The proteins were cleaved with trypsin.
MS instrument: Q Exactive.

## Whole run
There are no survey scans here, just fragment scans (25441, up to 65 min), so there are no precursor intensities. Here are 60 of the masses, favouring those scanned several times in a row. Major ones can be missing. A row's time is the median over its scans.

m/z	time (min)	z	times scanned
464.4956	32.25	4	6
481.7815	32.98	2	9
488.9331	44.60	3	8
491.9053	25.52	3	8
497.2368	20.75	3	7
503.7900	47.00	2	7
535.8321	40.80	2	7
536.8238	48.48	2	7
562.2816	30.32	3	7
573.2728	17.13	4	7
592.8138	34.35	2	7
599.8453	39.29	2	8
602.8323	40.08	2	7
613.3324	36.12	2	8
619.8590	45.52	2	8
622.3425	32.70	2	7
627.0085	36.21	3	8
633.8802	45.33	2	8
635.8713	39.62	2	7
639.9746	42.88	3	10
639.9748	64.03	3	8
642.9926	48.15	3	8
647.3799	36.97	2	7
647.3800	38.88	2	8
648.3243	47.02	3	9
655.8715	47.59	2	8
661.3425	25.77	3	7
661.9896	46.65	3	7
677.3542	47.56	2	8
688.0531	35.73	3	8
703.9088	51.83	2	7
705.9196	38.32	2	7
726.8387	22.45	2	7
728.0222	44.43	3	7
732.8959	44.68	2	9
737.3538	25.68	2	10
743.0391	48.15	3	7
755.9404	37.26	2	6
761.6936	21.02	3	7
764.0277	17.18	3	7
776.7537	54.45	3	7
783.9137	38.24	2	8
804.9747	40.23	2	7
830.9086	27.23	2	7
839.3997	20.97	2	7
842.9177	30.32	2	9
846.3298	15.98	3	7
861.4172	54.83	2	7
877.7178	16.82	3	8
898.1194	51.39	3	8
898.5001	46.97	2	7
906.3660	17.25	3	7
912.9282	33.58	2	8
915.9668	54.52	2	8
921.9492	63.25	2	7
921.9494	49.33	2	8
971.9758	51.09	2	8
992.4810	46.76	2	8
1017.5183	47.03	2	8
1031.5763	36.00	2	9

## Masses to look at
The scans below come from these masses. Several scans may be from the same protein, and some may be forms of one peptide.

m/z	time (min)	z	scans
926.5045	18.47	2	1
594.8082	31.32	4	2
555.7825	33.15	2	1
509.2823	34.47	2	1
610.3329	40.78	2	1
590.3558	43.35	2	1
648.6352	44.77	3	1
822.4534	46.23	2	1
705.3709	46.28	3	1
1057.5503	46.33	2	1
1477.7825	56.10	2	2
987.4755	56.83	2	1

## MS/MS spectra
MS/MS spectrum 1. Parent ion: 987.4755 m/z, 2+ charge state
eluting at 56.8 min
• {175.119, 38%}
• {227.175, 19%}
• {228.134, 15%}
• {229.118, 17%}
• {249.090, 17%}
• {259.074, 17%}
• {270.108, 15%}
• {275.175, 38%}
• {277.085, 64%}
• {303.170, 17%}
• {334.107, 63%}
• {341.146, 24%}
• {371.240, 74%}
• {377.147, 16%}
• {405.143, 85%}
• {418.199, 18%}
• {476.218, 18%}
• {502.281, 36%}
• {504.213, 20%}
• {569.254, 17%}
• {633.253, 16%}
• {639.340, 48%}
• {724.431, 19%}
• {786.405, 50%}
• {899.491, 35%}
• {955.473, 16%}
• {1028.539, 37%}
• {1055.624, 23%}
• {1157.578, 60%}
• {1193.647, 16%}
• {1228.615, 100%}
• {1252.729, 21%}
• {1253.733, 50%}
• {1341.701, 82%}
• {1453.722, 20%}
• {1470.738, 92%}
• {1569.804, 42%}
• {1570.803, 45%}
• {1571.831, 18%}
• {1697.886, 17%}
Ranking:
1. M[Oxidation]EGAVELAEEIFHMPVR - 99%
Fragment ions:
• {175.119, 38%} <y1>
• {227.175, 19%} <?>
• {228.134, 15%} <int. GAV>
• {229.118, 17%} <int. VE>
• {249.090, 17%} <a2>
• {259.074, 17%} <b2-H2O>
• {270.108, 15%} <b3-CH4SO>
• {275.175, 38%} <?>
• {277.085, 64%} <b2>
• {303.170, 17%} <?>
• {334.107, 63%} <b3>
• {341.146, 24%} <b4-CH4SO>
• {371.240, 74%} <y3>
• {377.147, 16%} <a4>
• {405.143, 85%} <b4>
• {418.199, 18%} <?>
• {476.218, 18%} <a5>
• {502.281, 36%} <y4>
• {504.213, 20%} <b5>
• {569.254, 17%} <b6-CH4SO>
• {633.253, 16%} <b6>
• {639.340, 48%} <y5>
• {724.431, 19%} <?>
• {786.405, 50%} <y6>
• {899.491, 35%} <y7>
• {955.473, 16%} <precursor-CH4SO 2+>
• {1028.539, 37%} <y8>
• {1055.624, 23%} <?>
• {1157.578, 60%} <y9>
• {1193.647, 16%} <?>
• {1228.615, 100%} <y10>
• {1252.729, 21%} <?>
• {1253.733, 50%} <?>
• {1341.701, 82%} <y11>
• {1453.722, 20%} <y12-NH3>
• {1470.738, 92%} <y12>
• {1569.804, 42%} <y13>
• {1570.803, 45%} <y13 isotope>
• {1571.831, 18%} <?>
• {1697.886, 17%} <?>

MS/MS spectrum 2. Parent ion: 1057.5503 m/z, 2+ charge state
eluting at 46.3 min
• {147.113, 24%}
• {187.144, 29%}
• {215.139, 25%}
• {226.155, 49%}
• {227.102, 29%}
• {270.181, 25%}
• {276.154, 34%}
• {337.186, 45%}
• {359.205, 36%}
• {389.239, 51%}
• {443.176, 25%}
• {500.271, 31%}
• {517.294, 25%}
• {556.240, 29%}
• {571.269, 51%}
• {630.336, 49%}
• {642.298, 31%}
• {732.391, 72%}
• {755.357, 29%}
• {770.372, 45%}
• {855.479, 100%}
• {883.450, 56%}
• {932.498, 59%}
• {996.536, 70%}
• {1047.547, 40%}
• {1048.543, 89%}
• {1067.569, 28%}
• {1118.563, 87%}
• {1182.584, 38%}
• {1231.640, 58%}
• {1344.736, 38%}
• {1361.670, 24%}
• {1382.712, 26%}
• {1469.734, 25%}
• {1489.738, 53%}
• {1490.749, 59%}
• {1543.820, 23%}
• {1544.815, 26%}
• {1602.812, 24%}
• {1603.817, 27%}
Ranking:
1. KPETDAQLIADSISQQLEK - 99%
Fragment ions:
• {147.113, 24%} <y1>
• {187.144, 29%} <?>
• {215.139, 25%} <?>
• {226.155, 49%} <b2>
• {227.102, 29%} <int. PE>
• {270.181, 25%} <?>
• {276.154, 34%} <y2>
• {337.186, 45%} <b3-H2O>
• {359.205, 36%} <?>
• {389.239, 51%} <y3>
• {443.176, 25%} <int. PETD>
• {500.271, 31%} <y4-NH3>
• {517.294, 25%} <y4>
• {556.240, 29%} <?>
• {571.269, 51%} <b5>
• {630.336, 49%} <?>
• {642.298, 31%} <b6>
• {732.391, 72%} <y6>
• {755.357, 29%} <?>
• {770.372, 45%} <b7>
• {855.479, 100%} <?>
• {883.450, 56%} <b8>
• {932.498, 59%} <y8>
• {996.536, 70%} <b9>
• {1047.547, 40%} <y9>
• {1048.543, 89%} <precursor-H2O 2+>
• {1067.569, 28%} <b10>
• {1118.563, 87%} <y10>
• {1182.584, 38%} <b11>
• {1231.640, 58%} <y11>
• {1344.736, 38%} <y12>
• {1361.670, 24%} <?>
• {1382.712, 26%} <b13>
• {1469.734, 25%} <b14>
• {1489.738, 53%} <?>
• {1490.749, 59%} <?>
• {1543.820, 23%} <y14>
• {1544.815, 26%} <y14 isotope>
• {1602.812, 24%} <?>
• {1603.817, 27%} <?>
Probable co-eluting peptide: IVGLEIGADDYIPKPFNPR, charge 2, m/z 1057.57; its peaks: b3 270.181, y5 630.336, y7 855.479, y13 1489.738, y14 1602.812

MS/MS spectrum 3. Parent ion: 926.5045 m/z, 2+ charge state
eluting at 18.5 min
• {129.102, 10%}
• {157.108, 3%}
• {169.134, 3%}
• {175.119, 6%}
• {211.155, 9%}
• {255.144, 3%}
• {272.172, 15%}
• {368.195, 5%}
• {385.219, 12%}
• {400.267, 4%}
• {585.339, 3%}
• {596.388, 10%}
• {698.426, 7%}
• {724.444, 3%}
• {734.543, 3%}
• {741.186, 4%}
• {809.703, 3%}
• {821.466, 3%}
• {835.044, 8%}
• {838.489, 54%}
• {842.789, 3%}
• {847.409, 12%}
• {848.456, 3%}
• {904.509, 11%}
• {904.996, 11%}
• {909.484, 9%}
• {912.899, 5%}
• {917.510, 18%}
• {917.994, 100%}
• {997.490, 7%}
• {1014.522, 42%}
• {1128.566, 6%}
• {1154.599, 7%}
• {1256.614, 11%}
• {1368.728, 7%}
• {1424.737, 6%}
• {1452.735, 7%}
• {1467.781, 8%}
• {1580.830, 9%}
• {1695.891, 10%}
Ranking:
1. RVEVTISNDNQPVKPR - 99%
Fragment ions:
• {129.102, 10%} <?>
• {157.108, 3%} <y1-H2O>
• {169.134, 3%} <?>
• {175.119, 6%} <y1>
• {211.155, 9%} <?>
• {255.144, 3%} <y2-NH3>
• {272.172, 15%} <y2>
• {368.195, 5%} <b3-NH3>
• {385.219, 12%} <b3>
• {400.267, 4%} <y3>
• {585.339, 3%} <b5>
• {596.388, 10%} <y5>
• {698.426, 7%} <b6>
• {724.444, 3%} <y6>
• {734.543, 3%} <?>
• {741.186, 4%} <?>
• {809.703, 3%} <?>
• {821.466, 3%} <y7-NH3>
• {835.044, 8%} <?>
• {838.489, 54%} <y7>
• {842.789, 3%} <?>
• {847.409, 12%} <?>
• {848.456, 3%} <y15 2+>
• {904.509, 11%} <?>
• {904.996, 11%} <?>
• {909.484, 9%} <?>
• {912.899, 5%} <?>
• {917.510, 18%} <precursor-H2O 2+>
• {917.994, 100%} <precursor-NH3 2+>
• {997.490, 7%} <b9-NH3>
• {1014.522, 42%} <b9>
• {1128.566, 6%} <b10>
• {1154.599, 7%} <y10>
• {1256.614, 11%} <b11>
• {1368.728, 7%} <y12>
• {1424.737, 6%} <?>
• {1452.735, 7%} <b13>
• {1467.781, 8%} <y13>
• {1580.830, 9%} <b14>
• {1695.891, 10%} <y15>

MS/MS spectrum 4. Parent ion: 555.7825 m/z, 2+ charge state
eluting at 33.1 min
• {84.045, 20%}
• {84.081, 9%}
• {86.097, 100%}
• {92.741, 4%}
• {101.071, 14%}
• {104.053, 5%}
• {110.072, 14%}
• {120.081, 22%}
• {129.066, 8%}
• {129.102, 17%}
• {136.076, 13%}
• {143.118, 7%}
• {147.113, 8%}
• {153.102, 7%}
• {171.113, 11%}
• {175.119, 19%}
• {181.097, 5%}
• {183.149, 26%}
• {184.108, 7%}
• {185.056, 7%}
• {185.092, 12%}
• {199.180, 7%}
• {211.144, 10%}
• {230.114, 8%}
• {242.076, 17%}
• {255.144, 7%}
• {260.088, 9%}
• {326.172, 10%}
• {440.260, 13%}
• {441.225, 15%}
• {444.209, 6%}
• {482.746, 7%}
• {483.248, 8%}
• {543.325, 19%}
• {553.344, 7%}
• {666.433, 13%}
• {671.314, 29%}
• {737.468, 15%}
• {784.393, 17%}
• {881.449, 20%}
Ranking:
1. GATPLDFAYR - 99%
Fragment ions:
• {84.045, 20%} <?>
• {84.081, 9%} <?>
• {86.097, 100%} <Imm-L/I>
• {92.741, 4%} <?>
• {101.071, 14%} <a2>
• {104.053, 5%} <?>
• {110.072, 14%} <?>
• {120.081, 22%} <Imm-F>
• {129.066, 8%} <b2>
• {129.102, 17%} <?>
• {136.076, 13%} <Imm-Y>
• {143.118, 7%} <?>
• {147.113, 8%} <?>
• {153.102, 7%} <?>
• {171.113, 11%} <?>
• {175.119, 19%} <y1>
• {181.097, 5%} <?>
• {183.149, 26%} <int. PL-CO>
• {184.108, 7%} <?>
• {185.056, 7%} <?>
• {185.092, 12%} <?>
• {199.180, 7%} <?>
• {211.144, 10%} <int. PL>
• {230.114, 8%} <b3>
• {242.076, 17%} <?>
• {255.144, 7%} <?>
• {260.088, 9%} <?>
• {326.172, 10%} <int. PLD>
• {440.260, 13%} <?>
• {441.225, 15%} <y7 2+>
• {444.209, 6%} <?>
• {482.746, 7%} <y8-H2O 2+>
• {483.248, 8%} <?>
• {543.325, 19%} <?>
• {553.344, 7%} <?>
• {666.433, 13%} <?>
• {671.314, 29%} <y5>
• {737.468, 15%} <?>
• {784.393, 17%} <y6>
• {881.449, 20%} <y7>
Probable co-eluting peptide: DSGLAIIPAPR, charge 2, m/z 555.32; its peaks: b3 260.088, y4 440.260, b5 444.209, y5 553.344, y6 666.433, y7 737.468

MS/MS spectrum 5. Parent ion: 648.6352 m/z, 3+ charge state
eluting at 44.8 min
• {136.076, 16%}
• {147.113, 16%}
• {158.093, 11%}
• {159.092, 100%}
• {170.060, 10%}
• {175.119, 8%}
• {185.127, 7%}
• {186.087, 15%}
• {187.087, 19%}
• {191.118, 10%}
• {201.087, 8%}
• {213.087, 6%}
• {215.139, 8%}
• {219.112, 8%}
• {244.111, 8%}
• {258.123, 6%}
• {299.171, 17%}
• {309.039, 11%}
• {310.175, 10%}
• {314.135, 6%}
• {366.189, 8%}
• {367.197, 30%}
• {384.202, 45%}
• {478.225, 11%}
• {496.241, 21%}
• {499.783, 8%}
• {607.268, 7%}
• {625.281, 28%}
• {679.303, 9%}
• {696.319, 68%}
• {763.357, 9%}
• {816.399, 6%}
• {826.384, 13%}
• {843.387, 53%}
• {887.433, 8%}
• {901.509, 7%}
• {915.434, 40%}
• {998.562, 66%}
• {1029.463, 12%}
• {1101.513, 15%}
Ranking:
1. FVHPDTFAWFAEEGYK - 99%
Fragment ions:
• {136.076, 16%} <Imm-Y>
• {147.113, 16%} <y1>
• {158.093, 11%} <?>
• {159.092, 100%} <Imm-W>
• {170.060, 10%} <?>
• {175.119, 8%} <?>
• {185.127, 7%} <?>
• {186.087, 15%} <?>
• {187.087, 19%} <?>
• {191.118, 10%} <int. FA-CO>
• {201.087, 8%} <int. AE>
• {213.087, 6%} <int. PD>
• {215.139, 8%} <?>
• {219.112, 8%} <int. FA>
• {244.111, 8%} <?>
• {258.123, 6%} <int. AW>
• {299.171, 17%} <?>
• {309.039, 11%} <?>
• {310.175, 10%} <y2>
• {314.135, 6%} <int. PDT>
• {366.189, 8%} <b3-H2O>
• {367.197, 30%} <y3>
• {384.202, 45%} <b3>
• {478.225, 11%} <y4-H2O>
• {496.241, 21%} <y4>
• {499.783, 8%} <?>
• {607.268, 7%} <y5-H2O>
• {625.281, 28%} <y5>
• {679.303, 9%} <?>
• {696.319, 68%} <y6>
• {763.357, 9%} <?>
• {816.399, 6%} <?>
• {826.384, 13%} <b7-H2O>
• {843.387, 53%} <y7>
• {887.433, 8%} <a8>
• {901.509, 7%} <?>
• {915.434, 40%} <b8>
• {998.562, 66%} <?>
• {1029.463, 12%} <y8>
• {1101.513, 15%} <b9>

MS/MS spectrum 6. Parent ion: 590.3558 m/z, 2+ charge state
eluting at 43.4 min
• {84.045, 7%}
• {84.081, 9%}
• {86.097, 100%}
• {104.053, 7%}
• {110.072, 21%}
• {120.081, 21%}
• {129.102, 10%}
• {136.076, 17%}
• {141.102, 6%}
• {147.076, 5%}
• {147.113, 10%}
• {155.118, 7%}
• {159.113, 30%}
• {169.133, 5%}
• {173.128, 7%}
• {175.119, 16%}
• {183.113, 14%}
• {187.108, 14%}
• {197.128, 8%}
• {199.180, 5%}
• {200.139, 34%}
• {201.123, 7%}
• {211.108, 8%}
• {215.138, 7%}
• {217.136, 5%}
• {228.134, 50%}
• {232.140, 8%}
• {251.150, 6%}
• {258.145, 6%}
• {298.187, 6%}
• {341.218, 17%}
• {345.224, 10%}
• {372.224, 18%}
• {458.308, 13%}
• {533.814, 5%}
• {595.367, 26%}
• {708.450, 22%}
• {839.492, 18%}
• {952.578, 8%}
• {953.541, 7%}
Ranking:
1. LNLMLHILGR - 99%
Fragment ions:
• {84.045, 7%} <?>
• {84.081, 9%} <?>
• {86.097, 100%} <Imm-L/I>
• {104.053, 7%} <Imm-M>
• {110.072, 21%} <Imm-H>
• {120.081, 21%} <?>
• {129.102, 10%} <?>
• {136.076, 17%} <?>
• {141.102, 6%} <?>
• {147.076, 5%} <?>
• {147.113, 10%} <?>
• {155.118, 7%} <?>
• {159.113, 30%} <?>
• {169.133, 5%} <?>
• {173.128, 7%} <?>
• {175.119, 16%} <y1>
• {183.113, 14%} <?>
• {187.108, 14%} <?>
• {197.128, 8%} <?>
• {199.180, 5%} <?>
• {200.139, 34%} <a2>
• {201.123, 7%} <?>
• {211.108, 8%} <b2-NH3>
• {215.138, 7%} <?>
• {217.136, 5%} <?>
• {228.134, 50%} <b2>
• {232.140, 8%} <y2>
• {251.150, 6%} <int. LH>
• {258.145, 6%} <?>
• {298.187, 6%} <y5 2+>
• {341.218, 17%} <b3>
• {345.224, 10%} <y3>
• {372.224, 18%} <?>
• {458.308, 13%} <y4>
• {533.814, 5%} <y9 2+>
• {595.367, 26%} <y5>
• {708.450, 22%} <y6>
• {839.492, 18%} <y7>
• {952.578, 8%} <y8>
• {953.541, 7%} <?>

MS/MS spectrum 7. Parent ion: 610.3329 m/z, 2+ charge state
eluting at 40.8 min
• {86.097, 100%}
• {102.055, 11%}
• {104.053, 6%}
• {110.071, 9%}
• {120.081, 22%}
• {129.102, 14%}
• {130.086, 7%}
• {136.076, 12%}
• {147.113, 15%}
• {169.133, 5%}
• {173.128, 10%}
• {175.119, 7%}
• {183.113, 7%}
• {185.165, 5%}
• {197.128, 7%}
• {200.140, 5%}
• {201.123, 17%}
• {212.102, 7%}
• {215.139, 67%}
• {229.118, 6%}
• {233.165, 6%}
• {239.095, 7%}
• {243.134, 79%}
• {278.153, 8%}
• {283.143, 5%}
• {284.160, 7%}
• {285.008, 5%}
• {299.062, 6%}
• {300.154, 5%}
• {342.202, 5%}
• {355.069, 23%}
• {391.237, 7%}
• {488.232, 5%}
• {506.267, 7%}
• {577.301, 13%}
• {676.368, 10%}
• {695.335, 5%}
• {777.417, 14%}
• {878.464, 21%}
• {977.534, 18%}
Ranking:
1. LEVTTVADLMK - 99%
Fragment ions:
• {86.097, 100%} <Imm-L/I>
• {102.055, 11%} <Imm-E>
• {104.053, 6%} <Imm-M>
• {110.071, 9%} <?>
• {120.081, 22%} <?>
• {129.102, 14%} <y1-H2O>
• {130.086, 7%} <y1-NH3>
• {136.076, 12%} <?>
• {147.113, 15%} <y1>
• {169.133, 5%} <?>
• {173.128, 10%} <int. VT-CO>
• {175.119, 7%} <?>
• {183.113, 7%} <int. VT-H2O>
• {185.165, 5%} <?>
• {197.128, 7%} <?>
• {200.140, 5%} <?>
• {201.123, 17%} <int. VT>
• {212.102, 7%} <?>
• {215.139, 67%} <a2>
• {229.118, 6%} <int. EV>
• {233.165, 6%} <?>
• {239.095, 7%} <?>
• {243.134, 79%} <b2>
• {278.153, 8%} <y2>
• {283.143, 5%} <?>
• {284.160, 7%} <?>
• {285.008, 5%} <?>
• {299.062, 6%} <?>
• {300.154, 5%} <int. ADL>
• {342.202, 5%} <b3>
• {355.069, 23%} <?>
• {391.237, 7%} <y3>
• {488.232, 5%} <?>
• {506.267, 7%} <y4>
• {577.301, 13%} <y5>
• {676.368, 10%} <y6>
• {695.335, 5%} <?>
• {777.417, 14%} <y7>
• {878.464, 21%} <y8>
• {977.534, 18%} <y9>

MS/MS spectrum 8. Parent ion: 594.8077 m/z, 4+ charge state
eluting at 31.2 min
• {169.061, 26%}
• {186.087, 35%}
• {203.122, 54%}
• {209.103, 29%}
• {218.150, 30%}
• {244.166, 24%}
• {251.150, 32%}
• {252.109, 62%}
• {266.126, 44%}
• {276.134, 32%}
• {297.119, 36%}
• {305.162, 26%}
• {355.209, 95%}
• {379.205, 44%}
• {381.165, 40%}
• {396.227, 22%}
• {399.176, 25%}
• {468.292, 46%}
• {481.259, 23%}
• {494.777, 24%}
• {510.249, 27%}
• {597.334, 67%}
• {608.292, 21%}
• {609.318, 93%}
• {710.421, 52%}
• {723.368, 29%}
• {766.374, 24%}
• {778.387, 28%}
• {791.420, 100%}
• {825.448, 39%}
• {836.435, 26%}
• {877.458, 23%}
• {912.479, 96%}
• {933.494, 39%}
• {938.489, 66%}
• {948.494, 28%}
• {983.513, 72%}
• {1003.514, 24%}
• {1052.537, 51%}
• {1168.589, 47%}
Ranking:
1. VMIHQPLGGFQGQASDIEIHAK - 99%
Fragment ions:
• {169.061, 26%} <?>
• {186.087, 35%} <int. QG>
• {203.122, 54%} <a2>
• {209.103, 29%} <int. HA>
• {218.150, 30%} <y2>
• {244.166, 24%} <?>
• {251.150, 32%} <int. IH>
• {252.109, 62%} <?>
• {266.126, 44%} <int. HQ>
• {276.134, 32%} <int. FQ>
• {297.119, 36%} <?>
• {305.162, 26%} <b5 2+>
• {355.209, 95%} <y3>
• {379.205, 44%} <?>
• {381.165, 40%} <?>
• {396.227, 22%} <int. QPLG>
• {399.176, 25%} <?>
• {468.292, 46%} <y4>
• {481.259, 23%} <b4>
• {494.777, 24%} <?>
• {510.249, 27%} <int. MIHQ>
• {597.334, 67%} <y5>
• {608.292, 21%} <?>
• {609.318, 93%} <b5>
• {710.421, 52%} <y6>
• {723.368, 29%} <?>
• {766.374, 24%} <?>
• {778.387, 28%} <?>
• {791.420, 100%} <?>
• {825.448, 39%} <y7>
• {836.435, 26%} <?>
• {877.458, 23%} <?>
• {912.479, 96%} <y8>
• {933.494, 39%} <b9>
• {938.489, 66%} <?>
• {948.494, 28%} <y18 2+>
• {983.513, 72%} <y9>
• {1003.514, 24%} <?>
• {1052.537, 51%} <?>
• {1168.589, 47%} <y11>

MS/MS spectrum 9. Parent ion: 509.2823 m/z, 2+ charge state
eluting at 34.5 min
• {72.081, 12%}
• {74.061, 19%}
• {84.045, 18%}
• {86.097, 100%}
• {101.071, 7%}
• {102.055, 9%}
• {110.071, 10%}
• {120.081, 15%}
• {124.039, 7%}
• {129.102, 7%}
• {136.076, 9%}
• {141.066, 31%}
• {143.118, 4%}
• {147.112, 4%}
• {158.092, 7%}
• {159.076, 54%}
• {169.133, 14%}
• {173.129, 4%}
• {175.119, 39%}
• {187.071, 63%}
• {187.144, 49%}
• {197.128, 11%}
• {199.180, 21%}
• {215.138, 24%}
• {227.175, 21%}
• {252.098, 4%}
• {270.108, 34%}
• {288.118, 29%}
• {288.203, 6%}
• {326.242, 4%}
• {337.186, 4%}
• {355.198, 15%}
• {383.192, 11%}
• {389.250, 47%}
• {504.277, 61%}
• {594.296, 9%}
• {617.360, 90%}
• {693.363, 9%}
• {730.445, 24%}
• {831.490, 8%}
Ranking:
1. GETLLDTLR - 99%
Fragment ions:
• {72.081, 12%} <?>
• {74.061, 19%} <Imm-T>
• {84.045, 18%} <Imm-E-H2O>
• {86.097, 100%} <Imm-L/I>
• {101.071, 7%} <?>
• {102.055, 9%} <Imm-E>
• {110.071, 10%} <?>
• {120.081, 15%} <?>
• {124.039, 7%} <?>
• {129.102, 7%} <?>
• {136.076, 9%} <?>
• {141.066, 31%} <?>
• {143.118, 4%} <?>
• {147.112, 4%} <?>
• {158.092, 7%} <y1-NH3>
• {159.076, 54%} <a2>
• {169.133, 14%} <?>
• {173.129, 4%} <?>
• {175.119, 39%} <y1>
• {187.071, 63%} <b2>
• {187.144, 49%} <int. TL-CO>
• {197.128, 11%} <int. TL-H2O>
• {199.180, 21%} <int. LL-CO>
• {215.138, 24%} <int. TL>
• {227.175, 21%} <int. LL>
• {252.098, 4%} <?>
• {270.108, 34%} <b3-H2O>
• {288.118, 29%} <b3>
• {288.203, 6%} <y2>
• {326.242, 4%} <?>
• {337.186, 4%} <?>
• {355.198, 15%} <?>
• {383.192, 11%} <b4-H2O>
• {389.250, 47%} <y3>
• {504.277, 61%} <y4>
• {594.296, 9%} <?>
• {617.360, 90%} <y5>
• {693.363, 9%} <?>
• {730.445, 24%} <y6>
• {831.490, 8%} <y7>

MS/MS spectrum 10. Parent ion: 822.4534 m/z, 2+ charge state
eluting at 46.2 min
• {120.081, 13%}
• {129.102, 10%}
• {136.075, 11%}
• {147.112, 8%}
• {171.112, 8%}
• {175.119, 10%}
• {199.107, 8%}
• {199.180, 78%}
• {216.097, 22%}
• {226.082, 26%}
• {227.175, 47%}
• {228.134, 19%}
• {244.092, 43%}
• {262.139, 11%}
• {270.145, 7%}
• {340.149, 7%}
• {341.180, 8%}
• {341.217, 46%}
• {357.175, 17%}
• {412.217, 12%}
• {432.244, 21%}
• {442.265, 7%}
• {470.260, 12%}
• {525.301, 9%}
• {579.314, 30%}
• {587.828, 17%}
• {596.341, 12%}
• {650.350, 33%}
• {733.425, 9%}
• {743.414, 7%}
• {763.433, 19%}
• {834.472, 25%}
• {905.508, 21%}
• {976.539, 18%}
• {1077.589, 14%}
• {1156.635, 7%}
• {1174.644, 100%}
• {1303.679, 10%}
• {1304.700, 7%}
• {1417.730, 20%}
Ranking:
1. IINEPTAAALAFGLDK - 99%
Fragment ions:
• {120.081, 13%} <Imm-F>
• {129.102, 10%} <y1-H2O>
• {136.075, 11%} <?>
• {147.112, 8%} <y1>
• {171.112, 8%} <int. GL>
• {175.119, 10%} <?>
• {199.107, 8%} <int. PT>
• {199.180, 78%} <a2>
• {216.097, 22%} <int. NE-CO>
• {226.082, 26%} <int. NE-H2O>
• {227.175, 47%} <b2>
• {228.134, 19%} <int. IN>
• {244.092, 43%} <int. NE>
• {262.139, 11%} <y2>
• {270.145, 7%} <int. PTA>
• {340.149, 7%} <?>
• {341.180, 8%} <int. PTAA>
• {341.217, 46%} <b3>
• {357.175, 17%} <int. INE>
• {412.217, 12%} <int. PTAAA>
• {432.244, 21%} <y4>
• {442.265, 7%} <a4>
• {470.260, 12%} <b4>
• {525.301, 9%} <int. PTAAAL>
• {579.314, 30%} <y5>
• {587.828, 17%} <y12 2+>
• {596.341, 12%} <?>
• {650.350, 33%} <y6>
• {733.425, 9%} <?>
• {743.414, 7%} <?>
• {763.433, 19%} <y7>
• {834.472, 25%} <y8>
• {905.508, 21%} <y9>
• {976.539, 18%} <y10>
• {1077.589, 14%} <y11>
• {1156.635, 7%} <y12-H2O>
• {1174.644, 100%} <y12>
• {1303.679, 10%} <y13>
• {1304.700, 7%} <?>
• {1417.730, 20%} <y14>

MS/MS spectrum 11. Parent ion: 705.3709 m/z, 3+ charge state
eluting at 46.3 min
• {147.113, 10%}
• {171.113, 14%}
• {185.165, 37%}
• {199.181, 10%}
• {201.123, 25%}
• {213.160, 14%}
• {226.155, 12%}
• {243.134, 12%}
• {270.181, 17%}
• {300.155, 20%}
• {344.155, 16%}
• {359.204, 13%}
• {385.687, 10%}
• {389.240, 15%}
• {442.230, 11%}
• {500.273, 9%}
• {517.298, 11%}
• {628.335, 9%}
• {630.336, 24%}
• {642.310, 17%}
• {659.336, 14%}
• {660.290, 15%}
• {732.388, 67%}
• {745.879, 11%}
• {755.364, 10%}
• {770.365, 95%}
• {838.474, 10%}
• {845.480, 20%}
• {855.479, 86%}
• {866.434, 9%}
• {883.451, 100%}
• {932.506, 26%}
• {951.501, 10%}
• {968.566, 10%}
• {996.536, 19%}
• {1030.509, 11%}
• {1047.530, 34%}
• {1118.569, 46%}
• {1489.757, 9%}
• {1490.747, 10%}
Same neutral mass as scan 2, at another charge and at about the same time. Shared peaks include scan 2's b9, y1, y3, y4, y6, y8, y9 and y10.
Ranking:
1. KPETDAQLIADSISQQLEK - 99%
Fragment ions:
• {147.113, 10%} <y1>
• {171.113, 14%} <?>
• {185.165, 37%} <?>
• {199.181, 10%} <?>
• {201.123, 25%} <int. SI>
• {213.160, 14%} <?>
• {226.155, 12%} <b2>
• {243.134, 12%} <int. LE>
• {270.181, 17%} <?>
• {300.155, 20%} <int. IAD>
• {344.155, 16%} <int. SQQ>
• {359.204, 13%} <?>
• {385.687, 10%} <b7 2+>
• {389.240, 15%} <y3>
• {442.230, 11%} <b8 2+>
• {500.273, 9%} <y4-NH3>
• {517.298, 11%} <y4>
• {628.335, 9%} <y5-NH3>
• {630.336, 24%} <?>
• {642.310, 17%} <b6>
• {659.336, 14%} <?>
• {660.290, 15%} <?>
• {732.388, 67%} <y6>
• {745.879, 11%} <?>
• {755.364, 10%} <?>
• {770.365, 95%} <b7>
• {838.474, 10%} <?>
• {845.480, 20%} <y7>
• {855.479, 86%} <?>
• {866.434, 9%} <?>
• {883.451, 100%} <b8>
• {932.506, 26%} <y8>
• {951.501, 10%} <?>
• {968.566, 10%} <?>
• {996.536, 19%} <b9>
• {1030.509, 11%} <y9-NH3>
• {1047.530, 34%} <y9>
• {1118.569, 46%} <y10>
• {1489.757, 9%} <?>
• {1490.747, 10%} <?>

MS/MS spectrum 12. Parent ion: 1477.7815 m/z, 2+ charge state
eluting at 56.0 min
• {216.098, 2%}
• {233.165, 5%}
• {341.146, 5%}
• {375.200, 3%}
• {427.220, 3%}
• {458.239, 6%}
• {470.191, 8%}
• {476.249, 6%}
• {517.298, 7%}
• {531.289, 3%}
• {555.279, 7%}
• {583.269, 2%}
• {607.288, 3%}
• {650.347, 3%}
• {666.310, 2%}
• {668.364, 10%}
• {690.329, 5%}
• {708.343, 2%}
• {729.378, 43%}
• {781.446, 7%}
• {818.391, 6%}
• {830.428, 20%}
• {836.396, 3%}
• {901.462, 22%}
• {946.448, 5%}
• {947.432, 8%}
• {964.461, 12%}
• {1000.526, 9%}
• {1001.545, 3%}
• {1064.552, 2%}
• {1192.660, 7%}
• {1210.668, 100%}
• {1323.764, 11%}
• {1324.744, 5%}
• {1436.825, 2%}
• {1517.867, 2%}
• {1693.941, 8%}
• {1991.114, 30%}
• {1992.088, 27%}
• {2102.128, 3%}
Ranking:
1. FINTMTQQPTVEQLIPLVATPDQELK - 99%
Fragment ions:
• {216.098, 2%} <int. NT>
• {233.165, 5%} <a2>
• {341.146, 5%} <int. PDQ>
• {375.200, 3%} <b3>
• {427.220, 3%} <int. PTVE>
• {458.239, 6%} <b4-H2O>
• {470.191, 8%} <int. PDQE>
• {476.249, 6%} <b4>
• {517.298, 7%} <y4>
• {531.289, 3%} <?>
• {555.279, 7%} <int. PTVEQ>
• {583.269, 2%} <int. PDQEL>
• {607.288, 3%} <b5>
• {650.347, 3%} <?>
• {666.310, 2%} <?>
• {668.364, 10%} <int. PTVEQL>
• {690.329, 5%} <b6-H2O>
• {708.343, 2%} <b6>
• {729.378, 43%} <y6>
• {781.446, 7%} <?>
• {818.391, 6%} <b7-H2O>
• {830.428, 20%} <y7>
• {836.396, 3%} <b7>
• {901.462, 22%} <y8>
• {946.448, 5%} <b8-H2O>
• {947.432, 8%} <b8-NH3>
• {964.461, 12%} <b8>
• {1000.526, 9%} <y9>
• {1001.545, 3%} <?>
• {1064.552, 2%} <?>
• {1192.660, 7%} <y11-H2O>
• {1210.668, 100%} <y11>
• {1323.764, 11%} <y12>
• {1324.744, 5%} <?>
• {1436.825, 2%} <y13>
• {1517.867, 2%} <?>
• {1693.941, 8%} <y15>
• {1991.114, 30%} <y18>
• {1992.088, 27%} <?>
• {2102.128, 3%} <y19-NH3>

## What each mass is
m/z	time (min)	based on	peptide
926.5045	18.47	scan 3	RVEVTISNDNQPVKPR
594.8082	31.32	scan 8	VMIHQPLGGFQGQASDIEIHAK
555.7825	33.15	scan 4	GATPLDFAYR
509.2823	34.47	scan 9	GETLLDTLR
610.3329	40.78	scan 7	LEVTTVADLMK
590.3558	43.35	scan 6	LNLMLHILGR
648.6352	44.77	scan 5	FVHPDTFAWFAEEGYK
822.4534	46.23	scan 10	IINEPTAAALAFGLDK
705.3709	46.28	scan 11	KPETDAQLIADSISQQLEK
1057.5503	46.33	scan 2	KPETDAQLIADSISQQLEK
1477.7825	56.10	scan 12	FINTMTQQPTVEQLIPLVATPDQELK
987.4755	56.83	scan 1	M[Oxidation]EGAVELAEEIFHMPVR